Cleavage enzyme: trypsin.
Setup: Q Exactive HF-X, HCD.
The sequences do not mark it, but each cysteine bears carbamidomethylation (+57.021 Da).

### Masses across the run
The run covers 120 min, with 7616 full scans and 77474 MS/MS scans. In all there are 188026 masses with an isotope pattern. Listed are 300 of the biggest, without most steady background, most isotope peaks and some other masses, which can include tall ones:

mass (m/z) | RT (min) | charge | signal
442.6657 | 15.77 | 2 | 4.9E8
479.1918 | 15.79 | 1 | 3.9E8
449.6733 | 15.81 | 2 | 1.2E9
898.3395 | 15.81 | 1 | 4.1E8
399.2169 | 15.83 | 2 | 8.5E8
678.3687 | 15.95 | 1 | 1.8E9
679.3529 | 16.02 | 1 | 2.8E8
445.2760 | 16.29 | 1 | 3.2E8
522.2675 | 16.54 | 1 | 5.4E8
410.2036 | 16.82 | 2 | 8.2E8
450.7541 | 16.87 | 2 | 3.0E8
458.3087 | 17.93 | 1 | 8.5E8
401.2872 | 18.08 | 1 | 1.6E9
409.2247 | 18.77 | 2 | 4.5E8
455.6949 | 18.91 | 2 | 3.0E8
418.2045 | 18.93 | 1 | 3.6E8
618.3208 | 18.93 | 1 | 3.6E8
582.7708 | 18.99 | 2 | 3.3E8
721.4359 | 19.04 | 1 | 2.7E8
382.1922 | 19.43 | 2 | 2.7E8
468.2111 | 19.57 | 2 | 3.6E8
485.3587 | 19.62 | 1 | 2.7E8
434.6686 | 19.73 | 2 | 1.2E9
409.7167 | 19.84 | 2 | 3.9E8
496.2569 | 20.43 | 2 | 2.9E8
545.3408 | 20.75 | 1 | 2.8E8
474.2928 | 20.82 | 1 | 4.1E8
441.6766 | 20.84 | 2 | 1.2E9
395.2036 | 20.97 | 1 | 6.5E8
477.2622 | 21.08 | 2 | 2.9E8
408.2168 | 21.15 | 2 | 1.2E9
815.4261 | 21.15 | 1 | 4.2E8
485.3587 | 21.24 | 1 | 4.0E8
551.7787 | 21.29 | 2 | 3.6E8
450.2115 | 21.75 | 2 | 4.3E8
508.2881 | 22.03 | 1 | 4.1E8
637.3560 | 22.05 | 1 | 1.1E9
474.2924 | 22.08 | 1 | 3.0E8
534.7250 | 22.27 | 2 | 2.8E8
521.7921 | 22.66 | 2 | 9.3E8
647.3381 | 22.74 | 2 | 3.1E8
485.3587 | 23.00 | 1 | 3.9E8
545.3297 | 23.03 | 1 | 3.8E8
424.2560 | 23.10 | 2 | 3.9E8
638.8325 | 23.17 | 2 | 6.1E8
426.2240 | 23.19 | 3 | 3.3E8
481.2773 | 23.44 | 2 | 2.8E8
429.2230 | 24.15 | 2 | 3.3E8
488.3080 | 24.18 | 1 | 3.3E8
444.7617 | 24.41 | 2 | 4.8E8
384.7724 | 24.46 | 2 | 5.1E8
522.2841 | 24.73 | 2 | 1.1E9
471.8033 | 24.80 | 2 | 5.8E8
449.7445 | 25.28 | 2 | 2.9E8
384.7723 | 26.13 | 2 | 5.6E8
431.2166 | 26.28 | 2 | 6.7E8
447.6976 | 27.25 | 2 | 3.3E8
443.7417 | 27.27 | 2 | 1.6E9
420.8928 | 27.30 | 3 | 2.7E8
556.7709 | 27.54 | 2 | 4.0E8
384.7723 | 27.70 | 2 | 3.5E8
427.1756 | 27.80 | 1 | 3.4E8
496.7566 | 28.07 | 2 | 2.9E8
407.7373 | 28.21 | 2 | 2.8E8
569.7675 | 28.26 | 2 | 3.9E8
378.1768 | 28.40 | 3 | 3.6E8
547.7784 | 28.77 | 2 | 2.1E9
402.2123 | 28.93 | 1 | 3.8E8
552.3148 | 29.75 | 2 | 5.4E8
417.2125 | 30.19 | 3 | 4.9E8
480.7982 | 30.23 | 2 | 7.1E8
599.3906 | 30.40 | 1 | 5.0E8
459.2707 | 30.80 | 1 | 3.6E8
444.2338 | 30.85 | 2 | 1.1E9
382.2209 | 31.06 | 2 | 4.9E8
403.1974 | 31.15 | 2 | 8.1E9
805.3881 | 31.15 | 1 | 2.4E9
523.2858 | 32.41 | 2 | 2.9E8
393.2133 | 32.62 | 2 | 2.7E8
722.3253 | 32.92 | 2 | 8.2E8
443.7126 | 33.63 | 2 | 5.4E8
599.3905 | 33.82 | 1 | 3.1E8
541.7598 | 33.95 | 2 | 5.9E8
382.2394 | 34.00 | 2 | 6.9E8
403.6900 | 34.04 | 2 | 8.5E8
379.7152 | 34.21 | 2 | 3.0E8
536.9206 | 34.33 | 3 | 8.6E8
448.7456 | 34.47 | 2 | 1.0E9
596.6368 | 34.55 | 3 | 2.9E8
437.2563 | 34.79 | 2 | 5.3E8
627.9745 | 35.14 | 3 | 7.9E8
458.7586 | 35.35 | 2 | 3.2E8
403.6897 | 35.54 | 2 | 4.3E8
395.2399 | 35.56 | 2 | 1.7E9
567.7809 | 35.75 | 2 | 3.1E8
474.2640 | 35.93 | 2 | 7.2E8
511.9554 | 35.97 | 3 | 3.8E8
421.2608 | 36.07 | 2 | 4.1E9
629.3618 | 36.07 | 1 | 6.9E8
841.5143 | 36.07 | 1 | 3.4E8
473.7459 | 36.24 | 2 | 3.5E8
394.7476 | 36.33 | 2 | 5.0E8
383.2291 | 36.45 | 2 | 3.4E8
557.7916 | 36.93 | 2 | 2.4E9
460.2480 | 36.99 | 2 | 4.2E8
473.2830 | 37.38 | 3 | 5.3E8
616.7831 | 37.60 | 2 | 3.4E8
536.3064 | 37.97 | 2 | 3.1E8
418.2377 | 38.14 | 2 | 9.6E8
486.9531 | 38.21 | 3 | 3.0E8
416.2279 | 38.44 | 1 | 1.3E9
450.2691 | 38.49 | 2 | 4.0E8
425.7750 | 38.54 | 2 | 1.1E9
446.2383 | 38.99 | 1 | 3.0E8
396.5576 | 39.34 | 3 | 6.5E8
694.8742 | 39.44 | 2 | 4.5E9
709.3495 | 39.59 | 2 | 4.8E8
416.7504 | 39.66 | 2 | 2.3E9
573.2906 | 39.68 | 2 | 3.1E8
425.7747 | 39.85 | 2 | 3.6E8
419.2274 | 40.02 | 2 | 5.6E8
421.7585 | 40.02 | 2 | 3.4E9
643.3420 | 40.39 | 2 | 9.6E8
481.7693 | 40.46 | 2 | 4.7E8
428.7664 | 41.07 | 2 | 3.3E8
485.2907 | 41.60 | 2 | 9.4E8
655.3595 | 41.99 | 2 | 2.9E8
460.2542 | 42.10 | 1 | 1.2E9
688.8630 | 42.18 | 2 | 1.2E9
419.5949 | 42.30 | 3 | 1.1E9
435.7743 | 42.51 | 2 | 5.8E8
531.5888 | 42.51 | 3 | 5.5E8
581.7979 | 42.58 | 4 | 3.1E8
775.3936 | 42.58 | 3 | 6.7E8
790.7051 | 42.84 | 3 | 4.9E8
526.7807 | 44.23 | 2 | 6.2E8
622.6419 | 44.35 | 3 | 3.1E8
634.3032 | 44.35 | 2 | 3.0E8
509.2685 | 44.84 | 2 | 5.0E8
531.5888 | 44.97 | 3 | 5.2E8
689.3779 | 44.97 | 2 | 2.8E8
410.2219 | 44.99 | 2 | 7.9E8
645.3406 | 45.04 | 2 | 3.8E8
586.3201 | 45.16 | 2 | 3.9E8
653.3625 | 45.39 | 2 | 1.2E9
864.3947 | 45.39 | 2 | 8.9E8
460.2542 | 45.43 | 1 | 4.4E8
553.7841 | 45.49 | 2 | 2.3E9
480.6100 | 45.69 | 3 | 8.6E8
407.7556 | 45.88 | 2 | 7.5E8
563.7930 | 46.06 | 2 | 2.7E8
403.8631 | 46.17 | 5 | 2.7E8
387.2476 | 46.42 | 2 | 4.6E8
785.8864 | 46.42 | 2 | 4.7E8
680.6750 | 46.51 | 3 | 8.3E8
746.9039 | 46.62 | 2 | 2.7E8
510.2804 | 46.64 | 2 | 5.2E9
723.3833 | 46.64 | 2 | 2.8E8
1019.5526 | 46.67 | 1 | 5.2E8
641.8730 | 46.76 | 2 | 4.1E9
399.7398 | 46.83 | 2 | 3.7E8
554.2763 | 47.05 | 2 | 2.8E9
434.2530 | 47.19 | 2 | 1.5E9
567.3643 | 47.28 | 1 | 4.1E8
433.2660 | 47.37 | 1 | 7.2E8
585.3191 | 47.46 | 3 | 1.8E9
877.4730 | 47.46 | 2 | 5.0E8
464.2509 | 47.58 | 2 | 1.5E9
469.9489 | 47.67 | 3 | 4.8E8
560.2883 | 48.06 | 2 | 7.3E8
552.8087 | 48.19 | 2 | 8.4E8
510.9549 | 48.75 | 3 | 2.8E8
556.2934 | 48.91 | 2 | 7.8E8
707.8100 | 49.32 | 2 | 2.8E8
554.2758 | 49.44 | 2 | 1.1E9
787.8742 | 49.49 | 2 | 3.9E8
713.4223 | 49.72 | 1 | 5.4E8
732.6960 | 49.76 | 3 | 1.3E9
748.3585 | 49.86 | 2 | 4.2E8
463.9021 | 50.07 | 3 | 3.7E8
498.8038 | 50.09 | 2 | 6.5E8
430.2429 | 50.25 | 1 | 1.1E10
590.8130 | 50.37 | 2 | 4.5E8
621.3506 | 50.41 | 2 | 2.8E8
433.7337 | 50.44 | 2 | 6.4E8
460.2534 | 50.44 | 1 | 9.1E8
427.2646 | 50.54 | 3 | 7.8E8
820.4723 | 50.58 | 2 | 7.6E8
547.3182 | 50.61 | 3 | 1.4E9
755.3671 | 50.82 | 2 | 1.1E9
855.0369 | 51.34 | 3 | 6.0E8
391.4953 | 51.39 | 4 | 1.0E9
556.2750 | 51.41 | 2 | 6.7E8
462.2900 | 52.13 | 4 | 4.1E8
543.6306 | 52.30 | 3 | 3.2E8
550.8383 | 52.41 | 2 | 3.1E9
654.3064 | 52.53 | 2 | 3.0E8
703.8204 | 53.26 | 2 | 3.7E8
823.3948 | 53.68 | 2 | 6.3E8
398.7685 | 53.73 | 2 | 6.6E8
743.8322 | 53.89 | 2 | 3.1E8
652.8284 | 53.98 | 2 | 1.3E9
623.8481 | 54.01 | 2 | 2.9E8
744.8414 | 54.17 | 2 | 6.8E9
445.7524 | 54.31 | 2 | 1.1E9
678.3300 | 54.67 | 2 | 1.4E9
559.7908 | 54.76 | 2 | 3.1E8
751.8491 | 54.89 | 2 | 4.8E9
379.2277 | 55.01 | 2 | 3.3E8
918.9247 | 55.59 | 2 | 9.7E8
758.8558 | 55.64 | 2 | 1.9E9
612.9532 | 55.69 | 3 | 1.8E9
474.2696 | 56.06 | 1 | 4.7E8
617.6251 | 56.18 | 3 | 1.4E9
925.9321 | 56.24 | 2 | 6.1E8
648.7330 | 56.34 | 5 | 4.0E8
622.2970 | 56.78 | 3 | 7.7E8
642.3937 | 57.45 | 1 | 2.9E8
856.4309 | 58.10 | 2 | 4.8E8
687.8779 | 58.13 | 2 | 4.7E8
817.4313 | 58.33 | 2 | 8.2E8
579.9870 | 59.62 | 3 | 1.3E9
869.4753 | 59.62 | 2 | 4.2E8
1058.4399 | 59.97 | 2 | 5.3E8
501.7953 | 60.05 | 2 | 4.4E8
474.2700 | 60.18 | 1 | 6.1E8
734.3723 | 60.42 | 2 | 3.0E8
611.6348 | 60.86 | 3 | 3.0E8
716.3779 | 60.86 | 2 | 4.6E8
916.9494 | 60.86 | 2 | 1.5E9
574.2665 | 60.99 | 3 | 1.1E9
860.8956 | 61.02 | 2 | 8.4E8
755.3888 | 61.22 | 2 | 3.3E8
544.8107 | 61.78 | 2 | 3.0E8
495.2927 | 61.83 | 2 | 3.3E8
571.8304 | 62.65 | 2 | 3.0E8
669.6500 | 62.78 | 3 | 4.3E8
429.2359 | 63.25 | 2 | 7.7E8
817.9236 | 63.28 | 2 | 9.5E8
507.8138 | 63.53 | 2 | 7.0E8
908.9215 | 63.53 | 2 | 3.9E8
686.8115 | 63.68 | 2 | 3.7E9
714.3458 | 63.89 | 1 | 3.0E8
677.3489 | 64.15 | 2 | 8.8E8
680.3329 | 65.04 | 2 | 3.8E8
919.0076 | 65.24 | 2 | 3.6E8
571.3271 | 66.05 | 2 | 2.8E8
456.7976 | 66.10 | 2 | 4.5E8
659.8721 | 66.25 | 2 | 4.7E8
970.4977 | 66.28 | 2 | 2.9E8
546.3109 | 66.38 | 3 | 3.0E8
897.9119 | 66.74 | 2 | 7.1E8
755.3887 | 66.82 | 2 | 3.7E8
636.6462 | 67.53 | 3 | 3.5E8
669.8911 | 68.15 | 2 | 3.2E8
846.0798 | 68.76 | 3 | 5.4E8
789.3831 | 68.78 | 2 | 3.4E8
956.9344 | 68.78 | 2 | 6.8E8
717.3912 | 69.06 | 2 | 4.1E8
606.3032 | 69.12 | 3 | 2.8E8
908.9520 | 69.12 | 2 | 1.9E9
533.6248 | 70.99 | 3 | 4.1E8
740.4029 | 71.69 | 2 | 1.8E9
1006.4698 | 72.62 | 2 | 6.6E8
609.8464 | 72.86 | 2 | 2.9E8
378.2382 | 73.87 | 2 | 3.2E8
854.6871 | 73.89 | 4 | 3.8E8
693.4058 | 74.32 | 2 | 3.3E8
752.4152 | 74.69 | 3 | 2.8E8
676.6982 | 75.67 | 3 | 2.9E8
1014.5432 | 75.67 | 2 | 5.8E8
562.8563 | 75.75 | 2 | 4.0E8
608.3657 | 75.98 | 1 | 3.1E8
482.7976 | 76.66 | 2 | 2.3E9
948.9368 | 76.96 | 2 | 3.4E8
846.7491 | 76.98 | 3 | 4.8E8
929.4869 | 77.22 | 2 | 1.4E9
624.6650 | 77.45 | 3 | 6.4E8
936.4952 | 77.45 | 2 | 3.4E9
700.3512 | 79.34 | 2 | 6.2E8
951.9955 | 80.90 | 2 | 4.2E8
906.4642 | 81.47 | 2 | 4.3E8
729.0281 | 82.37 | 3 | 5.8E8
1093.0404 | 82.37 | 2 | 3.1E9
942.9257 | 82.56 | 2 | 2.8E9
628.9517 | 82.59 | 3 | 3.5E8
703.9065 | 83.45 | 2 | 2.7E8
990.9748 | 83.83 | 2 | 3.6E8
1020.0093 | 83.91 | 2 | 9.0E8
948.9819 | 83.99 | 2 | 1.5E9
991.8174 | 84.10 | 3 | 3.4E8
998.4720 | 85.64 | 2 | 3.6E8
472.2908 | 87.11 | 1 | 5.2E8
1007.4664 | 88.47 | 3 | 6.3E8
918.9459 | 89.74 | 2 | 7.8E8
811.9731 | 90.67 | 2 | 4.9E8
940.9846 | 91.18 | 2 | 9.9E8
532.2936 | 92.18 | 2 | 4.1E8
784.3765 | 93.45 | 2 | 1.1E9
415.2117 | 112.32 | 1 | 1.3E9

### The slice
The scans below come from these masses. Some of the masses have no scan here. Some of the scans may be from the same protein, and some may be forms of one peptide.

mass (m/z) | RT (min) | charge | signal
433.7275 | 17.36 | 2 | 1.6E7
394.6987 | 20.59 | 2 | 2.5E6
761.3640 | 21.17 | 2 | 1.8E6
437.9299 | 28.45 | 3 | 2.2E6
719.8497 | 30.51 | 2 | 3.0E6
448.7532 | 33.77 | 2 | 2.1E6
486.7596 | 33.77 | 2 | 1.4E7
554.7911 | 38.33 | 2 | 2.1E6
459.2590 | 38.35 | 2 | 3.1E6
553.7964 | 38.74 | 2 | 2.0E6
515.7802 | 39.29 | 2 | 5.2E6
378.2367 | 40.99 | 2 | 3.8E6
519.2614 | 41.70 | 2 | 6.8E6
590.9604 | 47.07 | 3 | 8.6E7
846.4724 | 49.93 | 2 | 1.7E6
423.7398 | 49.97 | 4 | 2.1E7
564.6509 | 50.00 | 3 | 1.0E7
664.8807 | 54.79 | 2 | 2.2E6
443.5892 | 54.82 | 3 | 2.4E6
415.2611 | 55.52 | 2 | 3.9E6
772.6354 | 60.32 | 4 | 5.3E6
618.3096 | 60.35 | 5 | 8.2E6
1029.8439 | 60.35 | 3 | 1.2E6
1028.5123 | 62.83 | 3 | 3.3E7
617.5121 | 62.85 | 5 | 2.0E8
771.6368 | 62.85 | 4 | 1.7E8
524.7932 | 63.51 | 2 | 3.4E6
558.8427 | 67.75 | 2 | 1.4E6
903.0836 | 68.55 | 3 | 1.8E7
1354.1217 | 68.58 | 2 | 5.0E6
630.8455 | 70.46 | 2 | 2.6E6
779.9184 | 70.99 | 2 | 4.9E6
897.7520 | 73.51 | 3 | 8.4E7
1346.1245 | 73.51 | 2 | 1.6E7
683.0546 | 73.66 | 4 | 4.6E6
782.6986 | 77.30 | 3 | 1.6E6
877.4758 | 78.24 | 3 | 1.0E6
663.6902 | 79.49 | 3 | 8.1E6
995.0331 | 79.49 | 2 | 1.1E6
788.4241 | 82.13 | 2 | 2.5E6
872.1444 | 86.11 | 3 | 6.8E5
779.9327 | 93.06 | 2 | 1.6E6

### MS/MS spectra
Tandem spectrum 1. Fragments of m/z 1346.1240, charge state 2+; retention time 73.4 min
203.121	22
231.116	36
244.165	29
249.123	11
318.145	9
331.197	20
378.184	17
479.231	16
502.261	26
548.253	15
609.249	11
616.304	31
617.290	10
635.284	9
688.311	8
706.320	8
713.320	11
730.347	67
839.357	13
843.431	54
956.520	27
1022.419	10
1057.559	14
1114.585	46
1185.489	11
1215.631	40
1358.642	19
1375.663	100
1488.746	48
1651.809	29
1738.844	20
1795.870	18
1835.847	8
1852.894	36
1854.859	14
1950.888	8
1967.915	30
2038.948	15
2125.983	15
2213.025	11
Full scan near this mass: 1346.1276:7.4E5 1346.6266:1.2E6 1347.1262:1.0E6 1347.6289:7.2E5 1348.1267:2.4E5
Peak annotations: 244.165: y2 +PK | 331.197: y3 +S | 502.261: y5 +GN | 616.304: y6 +N | 730.347: y7 +N | 843.431: y8 +L | 956.520: y9 +L | 1057.559: y10 +T | 1114.585: y11 +G | 1215.631: y12 +T | 1375.663: y13 +C | 1488.746: y14 +I | 1651.809: y15 +Y | 1738.844: y16 +S | 1795.870: y17 +G | 1852.894: y18 +G | 1967.915: y19 +D | 2038.948: y20 +A | 2125.983: y21 +S | 2213.025: y22 +S | 231.116: b2 +MV | 378.184: b3 +F | 479.231: b4 +T | 839.357: b8 | 713.320: y7-17 | 1358.642: y13-17 | 1835.847: y18-17 | 1950.888: y19-17 | 548.253: b5-18 | 635.284: b6-18 | 706.320: b7-18 | 1022.419: b11-18 | 1185.489: b12-18 | 203.121: a2 | 249.123: internal FT
Rank 1: MVFTSSADGGSYICTGTLLNNGNSPK 0.99

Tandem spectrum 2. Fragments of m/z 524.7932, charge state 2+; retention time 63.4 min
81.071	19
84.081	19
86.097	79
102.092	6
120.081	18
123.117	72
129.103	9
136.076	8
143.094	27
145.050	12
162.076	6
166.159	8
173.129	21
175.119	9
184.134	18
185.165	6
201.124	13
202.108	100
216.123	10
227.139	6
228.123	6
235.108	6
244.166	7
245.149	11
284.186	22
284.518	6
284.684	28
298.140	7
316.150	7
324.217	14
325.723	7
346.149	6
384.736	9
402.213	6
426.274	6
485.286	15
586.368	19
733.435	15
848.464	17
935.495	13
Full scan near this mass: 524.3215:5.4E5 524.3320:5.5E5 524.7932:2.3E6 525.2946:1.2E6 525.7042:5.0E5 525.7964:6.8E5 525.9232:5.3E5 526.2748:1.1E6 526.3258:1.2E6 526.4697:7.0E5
Peak annotations: 175.119: y1 +R | 586.368: y5 | 733.435: y6 +F | 848.464: y7 +D | 935.495: y8 +S | 201.124: b2 +IS | 316.150: b3 +D | 298.140: b3-18 | 173.129: a2 | 86.097: L/I immonium | 120.081: F immonium
Rank 1: ISDFGIQLR 0.99

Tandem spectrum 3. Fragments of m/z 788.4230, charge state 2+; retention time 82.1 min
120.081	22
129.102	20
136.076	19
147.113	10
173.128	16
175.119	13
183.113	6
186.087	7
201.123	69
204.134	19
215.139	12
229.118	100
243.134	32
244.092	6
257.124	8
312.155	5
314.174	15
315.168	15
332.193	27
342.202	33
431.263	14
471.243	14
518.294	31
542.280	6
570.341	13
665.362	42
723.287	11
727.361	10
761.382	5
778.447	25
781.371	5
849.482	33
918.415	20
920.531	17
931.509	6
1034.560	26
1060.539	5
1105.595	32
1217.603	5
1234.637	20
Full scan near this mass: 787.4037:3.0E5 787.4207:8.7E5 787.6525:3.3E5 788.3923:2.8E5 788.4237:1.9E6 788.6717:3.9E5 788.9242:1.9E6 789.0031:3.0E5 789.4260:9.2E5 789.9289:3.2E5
Peak annotations: 147.113: y1 +K | 204.134: y2 +G | 332.193: y3 +Q | 431.263: y4 +V | 518.294: y5 +S | 665.362: y6 +F | 778.447: y7 +I | 849.482: y8 +A | 1034.560: y10 +NA | 1105.595: y11 +A | 1234.637: y12 +E | 229.118: b2 +DL | 342.202: b3 +L | 471.243: b4 +E | 542.280: b5 +A | 727.361: b7 +NA | 129.102: y1-18 | 315.168: y3-17 | 781.371: b8-17 | 201.123: a2 | 186.087: internal AN | 215.139: internal LE-28 | 243.134: internal LE | 257.124: internal ANA | 120.081: F immonium
Rank 1: DLLEANAAIFSVQGK 0.99

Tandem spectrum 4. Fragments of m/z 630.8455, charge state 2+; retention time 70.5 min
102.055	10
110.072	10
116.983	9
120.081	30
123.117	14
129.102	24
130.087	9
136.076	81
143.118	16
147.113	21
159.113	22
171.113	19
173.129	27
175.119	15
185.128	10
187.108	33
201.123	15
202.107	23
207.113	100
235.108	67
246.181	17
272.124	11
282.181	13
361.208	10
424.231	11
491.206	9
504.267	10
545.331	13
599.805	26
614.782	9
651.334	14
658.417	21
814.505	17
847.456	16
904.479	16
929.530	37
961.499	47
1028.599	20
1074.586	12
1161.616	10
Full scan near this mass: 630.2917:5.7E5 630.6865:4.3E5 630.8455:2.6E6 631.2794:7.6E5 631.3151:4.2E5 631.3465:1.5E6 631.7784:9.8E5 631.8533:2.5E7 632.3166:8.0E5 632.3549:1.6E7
Peak annotations: 147.113: y1 +K | 504.267: y4 +DLE | 651.334: y5 +F | 847.456: y7 +PV | 424.231: y7^2 | 904.479: y8 +G | 961.499: y9 +G | 1074.586: y10 +L | 1161.616: y11 +S | 187.108: b2 +VS | 129.102: y1-18 | 130.087: y1-17 | 282.181: b3-18 | 159.113: a2 | 102.055: E immonium | 120.081: F immonium
Rank 1: VSLGGPVFDLEK 0.99

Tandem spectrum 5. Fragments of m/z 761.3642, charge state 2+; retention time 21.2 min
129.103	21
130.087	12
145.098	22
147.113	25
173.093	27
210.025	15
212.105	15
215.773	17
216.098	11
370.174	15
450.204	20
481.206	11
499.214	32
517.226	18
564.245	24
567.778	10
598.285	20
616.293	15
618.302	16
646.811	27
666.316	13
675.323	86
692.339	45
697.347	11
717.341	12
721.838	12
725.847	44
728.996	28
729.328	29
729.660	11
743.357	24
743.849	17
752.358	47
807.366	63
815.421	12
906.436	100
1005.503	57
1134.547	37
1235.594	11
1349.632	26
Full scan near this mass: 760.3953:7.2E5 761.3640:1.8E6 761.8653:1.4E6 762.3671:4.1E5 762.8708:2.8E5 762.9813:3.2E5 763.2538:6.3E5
Peak annotations: 147.113: y1 +K | 906.436: y9 | 1005.503: y10 +V | 1134.547: y11 +E | 567.778: y11^2 | 646.811: y13^2 +AS | 517.226: b5 | 616.293: b6 +V | 129.103: y1-18 | 130.087: y1-17 | 212.105: b2-18 | 370.174: b4-18 | 499.214: b5-18 | 598.285: b6-18 | 729.328: b7-18 | 752.358: parent-18^2
Rank 1: TQASEVMAGQDLSGK 0.85

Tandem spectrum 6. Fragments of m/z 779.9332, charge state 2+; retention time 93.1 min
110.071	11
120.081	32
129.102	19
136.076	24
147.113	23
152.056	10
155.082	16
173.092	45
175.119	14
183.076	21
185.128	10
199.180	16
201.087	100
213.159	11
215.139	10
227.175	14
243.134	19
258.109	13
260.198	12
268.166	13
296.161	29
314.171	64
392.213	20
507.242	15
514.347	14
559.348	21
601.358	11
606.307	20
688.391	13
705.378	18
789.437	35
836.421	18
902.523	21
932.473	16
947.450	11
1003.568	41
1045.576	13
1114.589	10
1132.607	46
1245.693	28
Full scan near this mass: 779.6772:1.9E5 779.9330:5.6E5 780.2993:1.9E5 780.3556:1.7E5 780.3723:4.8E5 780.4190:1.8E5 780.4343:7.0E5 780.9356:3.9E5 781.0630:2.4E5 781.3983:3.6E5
Peak annotations: 147.113: y1 +K | 260.198: y2 +I | 559.348: y5 +GLE | 688.391: y6 +E | 789.437: y7 +T | 902.523: y8 +L | 1003.568: y9 +T | 1132.607: y10 +E | 1245.693: y11 +L | 201.087: b2 +EA | 314.171: b3 +L | 129.102: y1-18 | 183.076: b2-18 | 296.161: b3-18 | 173.092: a2 | 185.128: internal AL | 199.180: internal LL-28 | 215.139: internal TL | 227.175: internal LL | 243.134: internal LE
Rank 1: EALLETLTEGLEIK 0.99
Probably co-isolated: EALMTTVHAM(ox)TATQMVVDGTSK (3+), giving 392.213: y4 | 507.242: y5 | 606.307: y6 | 705.378: y7 | 836.421: y8

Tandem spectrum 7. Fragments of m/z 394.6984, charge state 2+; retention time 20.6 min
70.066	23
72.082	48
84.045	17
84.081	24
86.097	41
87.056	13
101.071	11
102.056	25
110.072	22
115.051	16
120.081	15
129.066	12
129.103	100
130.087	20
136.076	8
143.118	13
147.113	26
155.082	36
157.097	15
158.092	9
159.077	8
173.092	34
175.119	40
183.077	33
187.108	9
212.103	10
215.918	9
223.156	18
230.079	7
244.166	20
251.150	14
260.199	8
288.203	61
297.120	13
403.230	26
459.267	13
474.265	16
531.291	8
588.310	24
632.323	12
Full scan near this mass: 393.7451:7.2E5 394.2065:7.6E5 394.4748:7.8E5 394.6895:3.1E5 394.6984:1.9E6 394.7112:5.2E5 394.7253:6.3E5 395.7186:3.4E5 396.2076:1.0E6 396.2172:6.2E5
Peak annotations: 175.119: y1 +R | 288.203: y2 +I | 403.230: y3 +D | 474.265: y4 +A | 531.291: y5 +G | 588.310: y6 +G | 158.092: y1-17 | 183.077: b2-18 | 297.120: b4-18 | 102.056: a1 | 173.092: a2 | 84.045: E-18 immonium | 86.097: L/I immonium
Rank 1: EAGGADIR 0.99

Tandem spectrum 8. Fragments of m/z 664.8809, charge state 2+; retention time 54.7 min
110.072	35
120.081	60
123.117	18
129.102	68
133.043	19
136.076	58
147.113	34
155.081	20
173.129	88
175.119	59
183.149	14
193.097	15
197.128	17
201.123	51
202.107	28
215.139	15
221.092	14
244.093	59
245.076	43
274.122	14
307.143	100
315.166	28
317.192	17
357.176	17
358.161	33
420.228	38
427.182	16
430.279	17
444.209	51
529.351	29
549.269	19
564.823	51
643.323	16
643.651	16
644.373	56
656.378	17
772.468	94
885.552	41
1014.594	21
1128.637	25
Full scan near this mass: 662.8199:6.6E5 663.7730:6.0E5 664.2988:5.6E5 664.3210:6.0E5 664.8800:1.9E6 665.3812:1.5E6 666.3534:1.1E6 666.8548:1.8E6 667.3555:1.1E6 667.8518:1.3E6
Peak annotations: 175.119: y1 +R | 317.192: y3 +AA | 430.279: y4 +L | 529.351: y5 +V | 644.373: y6 +D | 772.468: y7 +K | 885.552: y8 +I | 1014.594: y9 +E | 1128.637: y10 +N | 564.823: y10^2 | 201.123: b2 +SL | 315.166: b3 +N | 444.209: b4 +E | 427.182: b4-17 | 173.129: a2 | 244.093: internal NE | 357.176: internal LNE
Rank 1: SLNEIKDVLAAR 0.99

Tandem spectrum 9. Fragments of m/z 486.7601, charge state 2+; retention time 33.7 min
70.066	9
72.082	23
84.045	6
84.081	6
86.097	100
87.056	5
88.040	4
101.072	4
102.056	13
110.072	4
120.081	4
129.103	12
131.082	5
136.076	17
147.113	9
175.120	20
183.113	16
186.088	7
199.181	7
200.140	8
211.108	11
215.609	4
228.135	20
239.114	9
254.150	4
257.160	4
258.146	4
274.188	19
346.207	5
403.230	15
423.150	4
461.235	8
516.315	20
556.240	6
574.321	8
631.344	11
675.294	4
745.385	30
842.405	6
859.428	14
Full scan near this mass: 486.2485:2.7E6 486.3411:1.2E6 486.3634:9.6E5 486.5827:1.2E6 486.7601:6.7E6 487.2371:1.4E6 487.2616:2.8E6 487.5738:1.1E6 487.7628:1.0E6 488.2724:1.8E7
Peak annotations: 175.120: y1 +R | 274.188: y2 +V | 403.230: y3 +E | 516.315: y4 +L | 631.344: y5 +D | 745.385: y6 +N | 859.428: y7 +N | 228.135: b2 +LN | 257.160: y2-17 | 842.405: y7-17 | 211.108: b2-17 | 200.140: a2 | 72.082: V immonium | 84.045: E-18 immonium | 86.097: L/I immonium | 87.056: N immonium | 88.040: D immonium | 102.056: E immonium
Rank 1: LNNDLEVR 0.99
Probably co-isolated: THTTDVEVLDAQK (3+), giving 147.113: y1 | 239.114: b2 | 346.207: y3 | 461.235: y4 | 556.240: b5 | 574.321: y5

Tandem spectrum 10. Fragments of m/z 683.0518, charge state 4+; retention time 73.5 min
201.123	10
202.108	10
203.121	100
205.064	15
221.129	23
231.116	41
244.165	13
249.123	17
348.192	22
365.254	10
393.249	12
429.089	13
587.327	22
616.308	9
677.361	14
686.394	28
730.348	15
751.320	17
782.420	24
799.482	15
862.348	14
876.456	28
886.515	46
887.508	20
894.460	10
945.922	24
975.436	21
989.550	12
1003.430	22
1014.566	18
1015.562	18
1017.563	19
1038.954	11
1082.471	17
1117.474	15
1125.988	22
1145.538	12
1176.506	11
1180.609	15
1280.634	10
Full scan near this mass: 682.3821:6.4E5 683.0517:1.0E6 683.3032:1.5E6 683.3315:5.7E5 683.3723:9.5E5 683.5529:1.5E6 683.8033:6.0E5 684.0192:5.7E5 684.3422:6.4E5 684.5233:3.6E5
Peak annotations: 244.165: y2 +PK | 616.308: y6 | 730.348: y7 +N | 1003.430: y19^2 | 1038.954: y20^2 +A | 1082.471: y21^2 +S | 1125.988: y22^2 +S | 1176.506: y23^2 +T | 231.116: b2 +MV | 1117.474: y22-17^2 | 203.121: a2 | 348.192: internal VFT
Rank 1: MVFTSSADGGSYICTGTLLNNGNSPK plus a calcium ion in place of two protons (+37.947 Da), site not determined 0.40

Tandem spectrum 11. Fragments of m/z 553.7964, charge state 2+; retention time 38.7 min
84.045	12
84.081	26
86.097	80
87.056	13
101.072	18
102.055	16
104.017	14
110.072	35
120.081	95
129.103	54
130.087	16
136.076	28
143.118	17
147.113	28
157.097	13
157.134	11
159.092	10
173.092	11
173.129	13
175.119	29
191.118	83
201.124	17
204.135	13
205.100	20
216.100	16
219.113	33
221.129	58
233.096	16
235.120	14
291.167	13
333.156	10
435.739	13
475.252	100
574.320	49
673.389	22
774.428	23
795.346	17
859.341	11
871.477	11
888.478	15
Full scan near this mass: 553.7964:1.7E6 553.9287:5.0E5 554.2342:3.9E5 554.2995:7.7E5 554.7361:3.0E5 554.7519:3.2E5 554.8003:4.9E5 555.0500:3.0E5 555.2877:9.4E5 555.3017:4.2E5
Peak annotations: 147.113: y1 +K | 204.135: y2 +G | 291.167: y3 +S | 475.252: y5 +PS | 574.320: y6 +V | 673.389: y7 +V | 888.478: y9 +NT | 219.113: b2 +AF | 333.156: b3 +N | 129.103: y1-18 | 130.087: y1-17 | 435.739: y9-18^2 | 191.118: a2 | 173.129: internal TV-28 | 201.124: internal TV | 216.100: internal NT | 84.081: K-17 immonium | 87.056: N immonium | 120.081: F immonium
Rank 1: AFNTVVPSSGK 0.99

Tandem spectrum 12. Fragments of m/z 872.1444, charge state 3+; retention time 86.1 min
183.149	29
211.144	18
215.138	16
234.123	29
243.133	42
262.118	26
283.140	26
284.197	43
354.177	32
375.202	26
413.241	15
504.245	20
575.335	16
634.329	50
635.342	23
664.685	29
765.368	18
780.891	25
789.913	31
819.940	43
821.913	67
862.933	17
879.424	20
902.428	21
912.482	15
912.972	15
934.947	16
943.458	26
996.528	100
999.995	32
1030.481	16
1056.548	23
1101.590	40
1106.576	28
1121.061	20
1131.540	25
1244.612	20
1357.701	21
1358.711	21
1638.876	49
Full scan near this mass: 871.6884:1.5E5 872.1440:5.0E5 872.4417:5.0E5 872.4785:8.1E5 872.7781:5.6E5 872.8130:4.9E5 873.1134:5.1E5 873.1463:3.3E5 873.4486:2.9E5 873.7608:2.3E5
Peak annotations: 634.329: y6 | 765.368: y7 +M | 902.428: y8 +H | 1030.481: y9 +Q | 1131.540: y10 +T | 1244.612: y11 +I | 1357.701: y12 +L | 1638.876: y15 +PAI | 819.940: y15^2 | 912.482: y17^2 +NA | 996.528: y19^2 +PA | 1101.590: y21^2 +PL | 284.197: b3 +AVL | 413.241: b4 +E | 183.149: internal PL-28 | 211.144: internal PL | 215.138: internal IT | 243.133: internal LE | 262.118: internal GGF | 283.140: internal PAN | 354.177: internal PANA | 1358.711: y12 iso1
Rank 1: AVLEPLPANAPAILITQHMPGGFTR 0.99

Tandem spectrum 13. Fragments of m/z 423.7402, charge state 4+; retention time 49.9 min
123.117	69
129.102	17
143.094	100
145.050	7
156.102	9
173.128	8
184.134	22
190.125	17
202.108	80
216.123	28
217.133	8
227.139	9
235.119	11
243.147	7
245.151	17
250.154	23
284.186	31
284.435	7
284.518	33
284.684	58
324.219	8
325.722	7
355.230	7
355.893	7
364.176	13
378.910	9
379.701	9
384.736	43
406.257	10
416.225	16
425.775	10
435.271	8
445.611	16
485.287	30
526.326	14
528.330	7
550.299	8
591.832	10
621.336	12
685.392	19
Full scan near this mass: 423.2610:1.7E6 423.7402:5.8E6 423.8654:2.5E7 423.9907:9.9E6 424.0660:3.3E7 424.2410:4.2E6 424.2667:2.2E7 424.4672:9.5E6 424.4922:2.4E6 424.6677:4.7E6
Peak annotations: 435.271: y3 +FLR | 550.299: y4 +D | 621.336: y5 +A | 379.701: y6^2 +H | 591.832: y10^2 | 235.119: b2 +HP | 364.176: b3-18
Rank 1: HPFKPLLTHADFLR 0.90

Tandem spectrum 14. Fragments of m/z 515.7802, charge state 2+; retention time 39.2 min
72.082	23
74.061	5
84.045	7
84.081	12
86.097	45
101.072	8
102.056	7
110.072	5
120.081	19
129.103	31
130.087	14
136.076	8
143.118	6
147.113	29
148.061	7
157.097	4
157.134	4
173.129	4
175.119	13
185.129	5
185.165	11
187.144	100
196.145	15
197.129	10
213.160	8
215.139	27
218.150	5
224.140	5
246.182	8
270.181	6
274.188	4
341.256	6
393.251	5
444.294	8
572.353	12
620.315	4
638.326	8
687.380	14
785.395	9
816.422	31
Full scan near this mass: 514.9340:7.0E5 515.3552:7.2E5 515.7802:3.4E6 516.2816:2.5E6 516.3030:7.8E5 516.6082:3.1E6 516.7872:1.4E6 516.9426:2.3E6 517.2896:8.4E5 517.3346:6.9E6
Peak annotations: 175.119: y1 +R | 274.188: y2 +V | 444.294: y4 +GL | 572.353: y5 +Q | 687.380: y6 +D | 816.422: y7 +E | 215.139: b2 +TL | 197.129: b2-18 | 74.061: a1 | 187.144: a2 | 185.165: internal LV-28 | 213.160: internal LV | 270.181: internal GLV | 72.082: V immonium | 84.045: E-18 immonium | 86.097: L/I immonium | 101.072: Q immonium | 102.056: E immonium
Rank 1: TLEDQGLVR 0.99

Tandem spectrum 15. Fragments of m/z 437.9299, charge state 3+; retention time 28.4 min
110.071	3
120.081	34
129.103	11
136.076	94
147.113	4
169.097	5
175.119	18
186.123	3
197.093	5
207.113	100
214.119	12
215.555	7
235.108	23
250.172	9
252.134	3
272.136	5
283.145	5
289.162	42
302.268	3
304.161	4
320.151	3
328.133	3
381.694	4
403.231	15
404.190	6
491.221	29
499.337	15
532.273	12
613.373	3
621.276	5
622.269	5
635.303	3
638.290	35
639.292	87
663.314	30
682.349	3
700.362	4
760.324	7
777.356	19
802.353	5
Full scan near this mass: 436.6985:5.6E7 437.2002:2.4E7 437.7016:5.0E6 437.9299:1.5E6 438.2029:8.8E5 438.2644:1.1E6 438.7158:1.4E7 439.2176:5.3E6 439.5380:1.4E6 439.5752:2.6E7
Peak annotations: 175.119: y1 +R | 499.337: y4 +PVK | 250.172: y4^2 | 700.362: b6 | 682.349: b6-18
Rank 1: EAIRETIPVKR 0.70
Probably co-isolated: VNMEVER (2+), giving 214.119: b2 | 304.161: y2 | 403.231: y3 | 532.273: y4 | 663.314: y5 | 777.356: y6

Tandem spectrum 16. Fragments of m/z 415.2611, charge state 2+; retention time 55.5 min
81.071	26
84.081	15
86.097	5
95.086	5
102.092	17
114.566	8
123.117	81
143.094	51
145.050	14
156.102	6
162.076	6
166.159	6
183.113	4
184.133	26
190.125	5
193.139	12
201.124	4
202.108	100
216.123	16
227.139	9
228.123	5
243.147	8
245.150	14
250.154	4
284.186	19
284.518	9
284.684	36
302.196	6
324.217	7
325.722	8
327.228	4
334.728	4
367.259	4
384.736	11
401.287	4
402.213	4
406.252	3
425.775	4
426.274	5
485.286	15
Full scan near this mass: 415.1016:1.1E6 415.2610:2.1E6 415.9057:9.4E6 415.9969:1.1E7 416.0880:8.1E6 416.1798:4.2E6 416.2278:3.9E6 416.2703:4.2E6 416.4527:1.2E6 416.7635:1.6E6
Peak annotations: nothing assigned
Rank 1: no reliable match

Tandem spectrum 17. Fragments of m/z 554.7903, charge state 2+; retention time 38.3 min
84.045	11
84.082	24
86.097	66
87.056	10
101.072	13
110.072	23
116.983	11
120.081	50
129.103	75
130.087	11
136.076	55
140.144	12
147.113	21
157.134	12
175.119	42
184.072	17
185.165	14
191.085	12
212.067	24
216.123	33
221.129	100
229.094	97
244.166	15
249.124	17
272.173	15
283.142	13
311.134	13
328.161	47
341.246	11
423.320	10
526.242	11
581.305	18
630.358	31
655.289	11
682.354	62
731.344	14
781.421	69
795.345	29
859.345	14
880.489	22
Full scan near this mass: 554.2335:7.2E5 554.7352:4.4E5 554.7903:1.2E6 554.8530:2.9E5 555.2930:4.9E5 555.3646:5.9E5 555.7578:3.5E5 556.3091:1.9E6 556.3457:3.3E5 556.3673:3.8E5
Peak annotations: 175.119: y1 +R | 581.305: y5 | 682.354: y6 +T | 781.421: y7 +V | 880.489: y8 +V | 229.094: b2 +NN | 328.161: b3 +V | 212.067: b2-17 | 311.134: b3-17 | 87.056: a1 | 136.076: Y immonium
Rank 1: NNVVTSVYGR 0.99

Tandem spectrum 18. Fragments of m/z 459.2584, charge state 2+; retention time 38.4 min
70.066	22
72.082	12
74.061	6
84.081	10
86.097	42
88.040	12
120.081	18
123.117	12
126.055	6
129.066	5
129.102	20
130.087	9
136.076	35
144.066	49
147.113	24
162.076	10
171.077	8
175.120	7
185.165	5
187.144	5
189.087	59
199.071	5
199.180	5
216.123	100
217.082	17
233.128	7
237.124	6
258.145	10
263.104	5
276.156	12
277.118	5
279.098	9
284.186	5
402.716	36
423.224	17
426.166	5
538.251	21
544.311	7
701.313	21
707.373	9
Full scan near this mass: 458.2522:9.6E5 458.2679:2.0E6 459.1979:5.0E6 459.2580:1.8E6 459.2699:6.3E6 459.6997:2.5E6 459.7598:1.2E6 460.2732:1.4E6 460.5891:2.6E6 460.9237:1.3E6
Peak annotations: 147.113: y1 +K | 544.311: y5 | 707.373: y6 +Y | 402.716: y7^2 +P | 129.102: y1-18 | 130.087: y1-17 | 70.066: P immonium | 72.082: V immonium | 84.081: K-17 immonium | 86.097: L/I immonium | 136.076: Y immonium
Rank 1: IPYVNSPK 0.99

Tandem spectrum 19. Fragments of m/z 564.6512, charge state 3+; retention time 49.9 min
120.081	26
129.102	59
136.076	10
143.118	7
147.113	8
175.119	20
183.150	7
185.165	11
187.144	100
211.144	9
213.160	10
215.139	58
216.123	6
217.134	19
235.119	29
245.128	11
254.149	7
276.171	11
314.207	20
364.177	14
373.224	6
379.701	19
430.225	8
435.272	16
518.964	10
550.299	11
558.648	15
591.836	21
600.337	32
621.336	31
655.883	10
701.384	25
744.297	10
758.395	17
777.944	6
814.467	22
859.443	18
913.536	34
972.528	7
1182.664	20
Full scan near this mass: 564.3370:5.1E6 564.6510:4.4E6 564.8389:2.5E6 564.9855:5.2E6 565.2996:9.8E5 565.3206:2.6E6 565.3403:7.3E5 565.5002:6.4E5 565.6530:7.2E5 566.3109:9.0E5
The same neutral mass as scan 13, at another charge and at about the same time. Shared peaks include scan 13's b2, y3, y4, y5, y6^2 and y10^2.
Peak annotations: 175.119: y1 +R | 435.272: y3 +FL | 550.299: y4 +D | 621.336: y5 +A | 758.395: y6 +H | 379.701: y6^2 | 859.443: y7 +T | 430.225: y7^2 | 972.528: y8 +L | 1182.664: y10 +PL | 591.836: y10^2 | 655.883: y11^2 +K | 777.944: y13^2 +PF | 518.964: y13^3 | 235.119: b2 +HP | 364.177: b3-18 | 558.648: parent-18^3 | 373.224: internal PFK | 120.081: F immonium
Rank 1: HPFKPLLTHADFLR 0.99
Probably co-isolated: TIVLTPEQVK (2+), giving 147.113: y1 | 215.139: b2 | 314.207: b3 | 600.337: y5 | 701.384: y6 | 814.467: y7 | 913.536: y8

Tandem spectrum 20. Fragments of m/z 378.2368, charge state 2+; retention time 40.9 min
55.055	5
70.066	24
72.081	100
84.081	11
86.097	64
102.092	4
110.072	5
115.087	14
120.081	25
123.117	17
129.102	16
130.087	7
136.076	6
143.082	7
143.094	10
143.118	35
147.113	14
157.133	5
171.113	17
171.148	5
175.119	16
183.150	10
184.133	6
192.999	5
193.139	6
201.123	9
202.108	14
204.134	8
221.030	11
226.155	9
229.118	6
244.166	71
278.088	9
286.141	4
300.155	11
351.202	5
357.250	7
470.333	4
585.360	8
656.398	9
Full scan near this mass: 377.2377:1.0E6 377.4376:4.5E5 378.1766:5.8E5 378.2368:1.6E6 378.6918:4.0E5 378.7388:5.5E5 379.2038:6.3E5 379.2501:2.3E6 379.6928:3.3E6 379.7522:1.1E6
Peak annotations: 147.113: y1 +K | 244.166: y2 +P | 357.250: y3 +L | 470.333: y4 +I | 585.360: y5 +D | 656.398: y6 +A | 171.113: b2 +VA | 286.141: b3 +D | 129.102: y1-18 | 130.087: y1-17 | 226.155: y2-18 | 143.118: a2 | 201.123: internal DI-28 | 229.118: internal DI | 300.155: internal ADI | 70.066: P immonium | 72.081: V immonium | 84.081: K-17 immonium | 86.097: L/I immonium
Rank 1: VADILPK 0.99

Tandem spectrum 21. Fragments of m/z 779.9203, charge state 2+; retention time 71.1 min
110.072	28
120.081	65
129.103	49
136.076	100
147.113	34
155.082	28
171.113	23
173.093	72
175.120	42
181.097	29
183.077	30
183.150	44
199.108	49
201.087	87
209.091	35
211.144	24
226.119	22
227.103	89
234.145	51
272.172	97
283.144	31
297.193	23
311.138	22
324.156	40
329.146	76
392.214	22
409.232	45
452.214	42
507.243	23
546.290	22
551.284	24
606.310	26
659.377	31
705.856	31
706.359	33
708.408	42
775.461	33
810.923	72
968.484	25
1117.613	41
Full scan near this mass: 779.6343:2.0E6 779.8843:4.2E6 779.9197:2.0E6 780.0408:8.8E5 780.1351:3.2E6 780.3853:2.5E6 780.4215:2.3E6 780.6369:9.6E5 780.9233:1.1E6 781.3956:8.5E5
Peak annotations: 147.113: y1 +K | 234.145: y2 +S | 775.461: y7 | 1117.613: y10 +NDI | 201.087: b2 +AE | 329.146: b3 +Q | 129.103: y1-18 | 183.077: b2-18 | 311.138: b3-18 | 173.093: a2
Rank 1: AEQLNDIELSLVSK 0.90

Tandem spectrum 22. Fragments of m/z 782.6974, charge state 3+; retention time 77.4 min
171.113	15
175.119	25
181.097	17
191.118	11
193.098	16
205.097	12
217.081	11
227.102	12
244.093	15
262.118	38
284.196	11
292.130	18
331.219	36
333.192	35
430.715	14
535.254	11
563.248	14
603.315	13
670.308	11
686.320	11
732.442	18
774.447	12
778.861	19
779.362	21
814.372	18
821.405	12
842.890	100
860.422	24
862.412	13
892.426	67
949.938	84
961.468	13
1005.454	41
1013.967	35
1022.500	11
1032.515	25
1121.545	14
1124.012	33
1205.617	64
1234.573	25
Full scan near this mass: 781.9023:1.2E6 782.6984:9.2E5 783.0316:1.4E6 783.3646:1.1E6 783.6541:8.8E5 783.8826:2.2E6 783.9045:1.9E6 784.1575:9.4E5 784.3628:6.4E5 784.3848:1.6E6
Peak annotations: 175.119: y1 +R | 331.219: y2 +R | 860.422: y7 | 430.715: y7^2 | 778.861: y12^2 | 814.372: y13^2 +A | 842.890: y14^2 +G | 892.426: y15^2 +V | 949.938: y16^2 +D | 1013.967: y17^2 +Q | 1124.012: y19^2 +GY | 563.248: b5 | 1005.454: y17-17^2 | 535.254: a5 | 227.102: internal PE | 244.093: internal QD | 292.130: internal YQ | 779.362: y12^2 iso1
Rank 1: VGYQDVGAWTFFDSTPEDRR 0.99

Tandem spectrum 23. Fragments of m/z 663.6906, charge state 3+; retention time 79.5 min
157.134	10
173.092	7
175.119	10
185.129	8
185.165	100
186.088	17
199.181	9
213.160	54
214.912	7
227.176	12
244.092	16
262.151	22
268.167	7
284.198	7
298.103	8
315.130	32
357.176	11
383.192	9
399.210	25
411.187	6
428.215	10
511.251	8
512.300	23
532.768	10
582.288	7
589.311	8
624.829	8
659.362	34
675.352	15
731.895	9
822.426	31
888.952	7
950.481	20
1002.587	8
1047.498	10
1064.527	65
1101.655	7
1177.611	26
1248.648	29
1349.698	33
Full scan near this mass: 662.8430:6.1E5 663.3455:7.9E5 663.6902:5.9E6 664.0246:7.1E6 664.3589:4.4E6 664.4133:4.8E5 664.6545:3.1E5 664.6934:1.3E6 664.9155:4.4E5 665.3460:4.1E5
Peak annotations: 175.119: y1 +R | 262.151: y2 +S | 399.210: y3 +H | 659.362: y5 +FL | 822.426: y6 +Y | 950.481: y7 +Q | 1064.527: y8 +N | 532.768: y8^2 | 1177.611: y9 +I | 589.311: y9^2 | 1248.648: y10 +A | 624.829: y10^2 | 1349.698: y11 +T | 675.352: y11^2 | 731.895: y12^2 +L | 888.952: y15^2 +ANE | 213.160: b2 +VL | 284.198: b3 +A | 1047.498: y8-17 | 185.165: a2 | 157.134: internal LA-28 | 173.092: internal TA | 185.129: internal LA | 186.088: internal AN | 244.092: internal NE | 315.130: internal ANE | 357.176: internal NEL | 428.215: internal LANE
Rank 1: VLANELTAINQYFLHSR 0.99

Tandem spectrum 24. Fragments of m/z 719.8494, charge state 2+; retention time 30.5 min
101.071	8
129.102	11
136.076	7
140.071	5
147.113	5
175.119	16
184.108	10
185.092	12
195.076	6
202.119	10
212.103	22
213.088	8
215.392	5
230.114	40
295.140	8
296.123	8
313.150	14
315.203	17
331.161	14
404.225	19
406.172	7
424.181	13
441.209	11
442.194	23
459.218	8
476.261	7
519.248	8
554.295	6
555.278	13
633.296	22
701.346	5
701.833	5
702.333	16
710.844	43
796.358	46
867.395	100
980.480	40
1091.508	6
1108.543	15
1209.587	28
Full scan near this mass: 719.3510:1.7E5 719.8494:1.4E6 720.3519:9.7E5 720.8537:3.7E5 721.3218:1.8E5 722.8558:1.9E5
Peak annotations: 175.119: y1 +R | 404.225: y3 +TQ | 519.248: y4 +D | 633.296: y5 +N | 796.358: y6 +Y | 867.395: y7 +A | 980.480: y8 +I | 1108.543: y9 +Q | 1209.587: y10 +T | 230.114: b2 +QT | 331.161: b3 +T | 459.218: b4 +Q | 1091.508: y9-17 | 212.103: b2-18 | 213.088: b2-17 | 313.150: b3-18 | 441.209: b4-18 | 442.194: b4-17 | 554.295: b5-18 | 555.278: b5-17 | 101.071: a1 | 202.119: a2 | 710.844: parent-18^2 | 136.076: Y immonium
Rank 1: QTTQIAYNDTQR 0.99

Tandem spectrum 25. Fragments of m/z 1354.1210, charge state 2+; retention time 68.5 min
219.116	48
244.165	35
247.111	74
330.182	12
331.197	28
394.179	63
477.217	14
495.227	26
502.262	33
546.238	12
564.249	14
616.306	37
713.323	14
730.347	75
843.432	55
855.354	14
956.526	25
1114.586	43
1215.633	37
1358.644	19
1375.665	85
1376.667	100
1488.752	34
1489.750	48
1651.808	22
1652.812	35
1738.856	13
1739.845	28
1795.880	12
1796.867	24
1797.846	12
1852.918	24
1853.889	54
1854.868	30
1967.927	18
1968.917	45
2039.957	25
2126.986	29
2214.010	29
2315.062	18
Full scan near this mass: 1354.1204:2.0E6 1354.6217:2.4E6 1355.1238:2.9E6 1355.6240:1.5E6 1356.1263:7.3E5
Compared with scan 1, this peptide measures about 15.99 Da heavier. The peaks in common include that scan's y11, y12, y13, y14, y15, y16, y17 and y19. Shifted by that mass: scan 1's b2 to 247.111, b3 to 394.179, b4 to 495.227, b8 to 855.354.
Peak annotations: 244.165: y2 +PK | 331.197: y3 +S | 502.262: y5 +GN | 616.306: y6 +N | 730.347: y7 +N | 843.432: y8 +L | 1114.586: y11 +GTL | 1215.633: y12 +T | 1375.665: y13 +C | 1488.752: y14 +I | 1651.808: y15 +Y | 1738.856: y16 +S | 1795.880: y17 +G | 1967.927: y19 +DG | 247.111: b2 +M(ox)V | 394.179: b3 +F | 495.227: b4 +T | 855.354: b8 | 713.323: y7-17 | 1358.644: y13-17 | 330.182: b3-64 | 477.217: b4-18 | 564.249: b5-18 | 219.116: a2 | 1376.667: y13 iso1 | 1489.750: y14 iso1 | 1652.812: y15 iso1 | 1739.845: y16 iso1
Rank 1: M(ox)VFTSSADGGSYICTGTLLNNGNSPK 0.99

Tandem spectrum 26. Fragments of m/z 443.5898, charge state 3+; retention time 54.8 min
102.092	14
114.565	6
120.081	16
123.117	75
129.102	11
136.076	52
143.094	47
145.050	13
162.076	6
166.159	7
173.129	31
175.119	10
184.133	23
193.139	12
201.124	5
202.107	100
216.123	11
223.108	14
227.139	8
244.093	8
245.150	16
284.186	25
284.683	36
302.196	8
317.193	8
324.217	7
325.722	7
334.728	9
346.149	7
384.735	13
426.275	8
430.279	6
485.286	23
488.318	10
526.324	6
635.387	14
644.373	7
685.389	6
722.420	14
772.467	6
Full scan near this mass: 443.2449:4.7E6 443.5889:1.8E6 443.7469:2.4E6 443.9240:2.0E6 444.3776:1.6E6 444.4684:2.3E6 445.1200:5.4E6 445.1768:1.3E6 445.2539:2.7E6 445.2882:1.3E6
Same neutral mass as scan 8, at another charge and at about the same time. Recurring here: scan 8's b2, y1, y3, y4, y6 and y7.
Peak annotations: 175.119: y1 +R | 317.193: y3 +AA | 430.279: y4 +L | 644.373: y6 +DV | 772.467: y7 +K | 201.124: b2 +SL | 685.389: b6 | 173.129: a2
Rank 1: SLNEIKDVLAAR 0.90

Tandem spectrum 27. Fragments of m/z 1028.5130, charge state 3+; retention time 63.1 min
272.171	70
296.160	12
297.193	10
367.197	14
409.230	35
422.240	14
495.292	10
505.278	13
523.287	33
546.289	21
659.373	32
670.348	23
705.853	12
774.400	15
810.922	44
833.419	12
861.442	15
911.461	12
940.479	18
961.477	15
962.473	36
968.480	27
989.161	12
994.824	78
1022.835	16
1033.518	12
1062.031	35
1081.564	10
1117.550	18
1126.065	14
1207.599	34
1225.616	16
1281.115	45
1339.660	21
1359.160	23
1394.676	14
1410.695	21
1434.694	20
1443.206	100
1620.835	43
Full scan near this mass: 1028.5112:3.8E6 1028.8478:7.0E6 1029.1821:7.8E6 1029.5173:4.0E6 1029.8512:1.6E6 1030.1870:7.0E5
Peak annotations: 272.171: y2 +PR | 409.230: y3 +H | 546.289: y4 +H | 659.373: y5 +I | 774.400: y6 +D | 911.461: y7 +H | 968.480: y8 +G | 1081.564: y9 +L | 1225.616: y11 +GS | 1339.660: y12 +N | 1410.695: y13 +A | 705.853: y13^2 | 1620.835: y15 +PI | 810.922: y15^2 | 861.442: y16^2 +T | 940.479: y18^2 +SA | 1033.518: y19^2 +W | 1062.031: y20^2 +G | 1126.065: y21^2 +Q | 1207.599: y22^2 +Y | 1281.115: y23^2 +F | 1359.160: y25^2 +GV | 1394.676: y26^2 +A | 1443.206: y27^2 +P | 962.473: y27^3 | 994.824: y28^3 +P | 296.160: b3 +TPP | 367.197: b4 +A | 523.287: b6 +GV | 833.419: b8 +FY | 961.477: b9 +Q | 1117.550: y21-17^2 | 1434.694: y27-17^2 | 505.278: b6-18 | 495.292: a6 | 1022.835: parent-17^3 | 422.240: internal PPAGV
Rank 1: TPPAGVFYQGWSATPIANGSLGHDIHHPR 0.99

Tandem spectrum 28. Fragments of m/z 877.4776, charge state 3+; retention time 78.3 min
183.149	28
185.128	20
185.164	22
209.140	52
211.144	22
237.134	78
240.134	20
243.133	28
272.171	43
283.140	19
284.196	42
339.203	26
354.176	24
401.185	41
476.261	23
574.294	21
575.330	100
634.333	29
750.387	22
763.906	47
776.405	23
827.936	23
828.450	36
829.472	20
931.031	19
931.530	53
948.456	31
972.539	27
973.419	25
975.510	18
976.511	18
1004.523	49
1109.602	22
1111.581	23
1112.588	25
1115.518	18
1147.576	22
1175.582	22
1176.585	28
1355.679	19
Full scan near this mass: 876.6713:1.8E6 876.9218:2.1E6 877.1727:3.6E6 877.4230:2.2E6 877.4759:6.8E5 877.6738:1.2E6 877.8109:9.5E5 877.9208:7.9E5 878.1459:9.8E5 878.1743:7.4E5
Compared with scan 12, the neutral mass is about 16.00 Da heavier. The peaks in common include that scan's b3 and y6. Shifted by that mass, divided by the ion's charge: scan 12's y15^2 to 827.936, y19^2 to 1004.523, y21^2 to 1109.602.
Peak annotations: 634.333: y6 | 827.936: y15^2 | 1004.523: y19^2 | 1109.602: y21^2 +PL | 284.196: b3 +AVL | 1355.679: y12-18
Rank 1: AVLEPLPANAPAILITQHM(ox)PGGFTR 0.60

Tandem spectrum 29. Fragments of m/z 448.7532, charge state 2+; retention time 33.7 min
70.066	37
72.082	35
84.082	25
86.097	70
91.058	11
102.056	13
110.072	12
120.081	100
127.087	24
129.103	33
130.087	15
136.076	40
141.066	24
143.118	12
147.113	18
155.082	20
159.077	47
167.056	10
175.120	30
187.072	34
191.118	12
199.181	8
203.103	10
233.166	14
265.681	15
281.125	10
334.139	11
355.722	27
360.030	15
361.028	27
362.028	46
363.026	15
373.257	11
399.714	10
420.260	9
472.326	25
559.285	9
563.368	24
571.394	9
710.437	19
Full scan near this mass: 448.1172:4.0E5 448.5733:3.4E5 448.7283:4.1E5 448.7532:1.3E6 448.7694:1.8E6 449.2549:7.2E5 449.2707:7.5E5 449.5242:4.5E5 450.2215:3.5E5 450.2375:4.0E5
Peak annotations: nothing assigned
Rank 1: no confident match

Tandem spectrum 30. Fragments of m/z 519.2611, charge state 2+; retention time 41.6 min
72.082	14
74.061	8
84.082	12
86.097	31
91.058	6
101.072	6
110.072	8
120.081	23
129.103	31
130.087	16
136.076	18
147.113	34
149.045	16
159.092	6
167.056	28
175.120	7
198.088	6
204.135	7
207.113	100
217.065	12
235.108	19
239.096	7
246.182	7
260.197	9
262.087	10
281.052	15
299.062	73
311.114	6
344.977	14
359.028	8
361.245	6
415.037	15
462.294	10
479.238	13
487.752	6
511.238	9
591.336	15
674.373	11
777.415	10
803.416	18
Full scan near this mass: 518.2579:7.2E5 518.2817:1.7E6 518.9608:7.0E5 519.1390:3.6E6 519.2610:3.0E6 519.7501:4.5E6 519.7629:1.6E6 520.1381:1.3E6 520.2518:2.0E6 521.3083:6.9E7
Peak annotations: 147.113: y1 +K | 246.182: y2 +V | 674.373: y6 | 803.416: y7 +E | 235.108: b2 +SF | 129.103: y1-18 | 130.087: y1-17 | 207.113: a2 | 72.082: V immonium | 84.082: K-17 immonium | 120.081: F immonium
Rank 1: SFEAEEVVK 0.99
Probably co-isolated: M(ox)NWETTLK (2+), giving 260.197: y2 | 262.087: b2 | 361.245: y3 | 462.294: y4 | 591.336: y5 | 777.415: y6

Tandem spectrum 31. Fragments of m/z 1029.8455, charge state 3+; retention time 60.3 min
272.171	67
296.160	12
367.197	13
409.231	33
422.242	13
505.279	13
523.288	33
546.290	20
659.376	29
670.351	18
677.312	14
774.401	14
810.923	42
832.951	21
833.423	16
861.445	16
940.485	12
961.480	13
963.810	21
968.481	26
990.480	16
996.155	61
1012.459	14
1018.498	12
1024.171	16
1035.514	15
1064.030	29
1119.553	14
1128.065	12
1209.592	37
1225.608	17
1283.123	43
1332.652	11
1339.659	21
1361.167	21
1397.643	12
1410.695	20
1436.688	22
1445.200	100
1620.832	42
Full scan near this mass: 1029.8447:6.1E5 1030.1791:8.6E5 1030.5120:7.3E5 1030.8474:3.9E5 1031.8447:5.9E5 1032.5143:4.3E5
Against scan 27, the neutral mass is about 4.00 Da heavier. Shared peaks include scan 27's y8, y11, y12, y13, y15, y15^2, y16^2 and y18^2. Moved by the same mass, divided by the ion's charge: that scan's y19^2 to 1035.514, y20^2 to 1064.030, y21^2 to 1128.065, y22^2 to 1209.592, y23^2 to 1283.123.
Peak annotations: 272.171: y2 +PR | 409.231: y3 +H | 546.290: y4 +H | 659.376: y5 +I | 774.401: y6 +D | 968.481: y8 +GH | 1225.608: y11 +GSL | 1339.659: y12 +N | 1410.695: y13 +A | 1620.832: y15 +PI | 810.923: y15^2 | 861.445: y16^2 +T | 940.485: y18^2 +SA | 1035.514: y19^2 +W(kyn) | 1064.030: y20^2 +G | 1128.065: y21^2 +Q | 1209.592: y22^2 +Y | 1283.123: y23^2 +F | 1332.652: y24^2 +V | 1361.167: y25^2 +G | 1445.200: y27^2 +PA | 963.810: y27^3 | 996.155: y28^3 +P | 296.160: b3 +TPP | 367.197: b4 +A | 523.288: b6 +GV | 670.351: b7 +F | 833.423: b8 +Y | 961.480: b9 +Q | 1018.498: b10 +G | 1119.553: y21-17^2 | 1436.688: y27-17^2 | 505.279: b6-18 | 1024.171: parent-17^3 | 422.242: internal PPAGV
Rank 1: TPPAGVFYQGW(kyn)SATPIANGSLGHDIHHPR 0.90

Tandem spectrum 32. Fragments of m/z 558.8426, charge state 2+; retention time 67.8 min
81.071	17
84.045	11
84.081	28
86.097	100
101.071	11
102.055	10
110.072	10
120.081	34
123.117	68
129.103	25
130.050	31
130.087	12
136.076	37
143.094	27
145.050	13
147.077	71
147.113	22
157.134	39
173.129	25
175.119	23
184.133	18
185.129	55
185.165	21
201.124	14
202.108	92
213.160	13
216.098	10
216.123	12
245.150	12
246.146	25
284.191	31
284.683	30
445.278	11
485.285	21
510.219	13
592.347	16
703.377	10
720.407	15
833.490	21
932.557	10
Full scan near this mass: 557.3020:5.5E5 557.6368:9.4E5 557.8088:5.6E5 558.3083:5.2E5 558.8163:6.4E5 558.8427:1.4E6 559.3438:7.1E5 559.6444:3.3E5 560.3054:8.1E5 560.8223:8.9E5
Peak annotations: 147.113: y1 +K | 445.278: y4 +GQI | 592.347: y5 +F | 720.407: y6 +Q | 833.490: y7 +L | 932.557: y8 +V | 185.129: b2 +AL | 129.103: y1-18 | 130.087: y1-17 | 703.377: y6-17 | 157.134: a2 | 84.045: Q-17 immonium | 84.081: K-17 immonium | 86.097: L/I immonium | 101.071: Q immonium | 120.081: F immonium
Rank 1: ALVLQFGQIK 0.99

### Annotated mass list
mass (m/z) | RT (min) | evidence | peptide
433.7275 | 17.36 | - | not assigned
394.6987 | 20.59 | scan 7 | EAGGADIR
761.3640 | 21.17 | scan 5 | TQASEVMAGQDLSGK
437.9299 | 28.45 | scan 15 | EAIRETIPVKR (uncertain)
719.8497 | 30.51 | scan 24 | QTTQIAYNDTQR
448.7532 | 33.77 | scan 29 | not assigned
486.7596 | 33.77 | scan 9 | LNNDLEVR
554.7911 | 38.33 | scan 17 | NNVVTSVYGR
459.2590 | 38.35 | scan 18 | IPYVNSPK
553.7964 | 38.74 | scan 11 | AFNTVVPSSGK
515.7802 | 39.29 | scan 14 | TLEDQGLVR
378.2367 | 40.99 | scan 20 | VADILPK
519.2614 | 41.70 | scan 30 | SFEAEEVVK
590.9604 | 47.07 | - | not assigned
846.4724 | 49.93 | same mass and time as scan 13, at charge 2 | HPFKPLLTHADFLR
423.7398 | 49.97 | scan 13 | HPFKPLLTHADFLR
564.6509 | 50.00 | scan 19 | HPFKPLLTHADFLR
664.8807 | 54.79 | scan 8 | SLNEIKDVLAAR
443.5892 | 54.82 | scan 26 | SLNEIKDVLAAR
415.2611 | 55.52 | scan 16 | not assigned
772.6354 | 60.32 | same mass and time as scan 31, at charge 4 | TPPAGVFYQGW(kyn)SATPIANGSLGHDIHHPR
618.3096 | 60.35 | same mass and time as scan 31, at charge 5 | TPPAGVFYQGW(kyn)SATPIANGSLGHDIHHPR
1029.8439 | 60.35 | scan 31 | TPPAGVFYQGW(kyn)SATPIANGSLGHDIHHPR
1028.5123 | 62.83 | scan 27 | TPPAGVFYQGWSATPIANGSLGHDIHHPR
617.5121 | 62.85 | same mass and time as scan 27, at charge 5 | TPPAGVFYQGWSATPIANGSLGHDIHHPR
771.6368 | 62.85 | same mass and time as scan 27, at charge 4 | TPPAGVFYQGWSATPIANGSLGHDIHHPR
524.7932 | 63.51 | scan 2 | ISDFGIQLR
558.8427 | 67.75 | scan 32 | ALVLQFGQIK
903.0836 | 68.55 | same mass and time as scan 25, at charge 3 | M(ox)VFTSSADGGSYICTGTLLNNGNSPK
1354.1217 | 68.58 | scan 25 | M(ox)VFTSSADGGSYICTGTLLNNGNSPK
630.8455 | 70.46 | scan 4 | VSLGGPVFDLEK
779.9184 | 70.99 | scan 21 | AEQLNDIELSLVSK
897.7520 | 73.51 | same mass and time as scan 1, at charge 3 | MVFTSSADGGSYICTGTLLNNGNSPK
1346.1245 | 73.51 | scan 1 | MVFTSSADGGSYICTGTLLNNGNSPK
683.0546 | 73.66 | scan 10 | MVFTSSADGGSYICTGTLLNNGNSPK + a calcium ion in place of two protons (+37.947 Da) (site open) (only a guess)
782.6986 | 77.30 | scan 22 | VGYQDVGAWTFFDSTPEDRR
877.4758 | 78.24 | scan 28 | AVLEPLPANAPAILITQHM(ox)PGGFTR (uncertain)
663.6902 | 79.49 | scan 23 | VLANELTAINQYFLHSR
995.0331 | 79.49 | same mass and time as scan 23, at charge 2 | VLANELTAINQYFLHSR
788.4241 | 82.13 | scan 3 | DLLEANAAIFSVQGK
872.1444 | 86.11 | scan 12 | AVLEPLPANAPAILITQHMPGGFTR
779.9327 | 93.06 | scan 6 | EALLETLTEGLEIK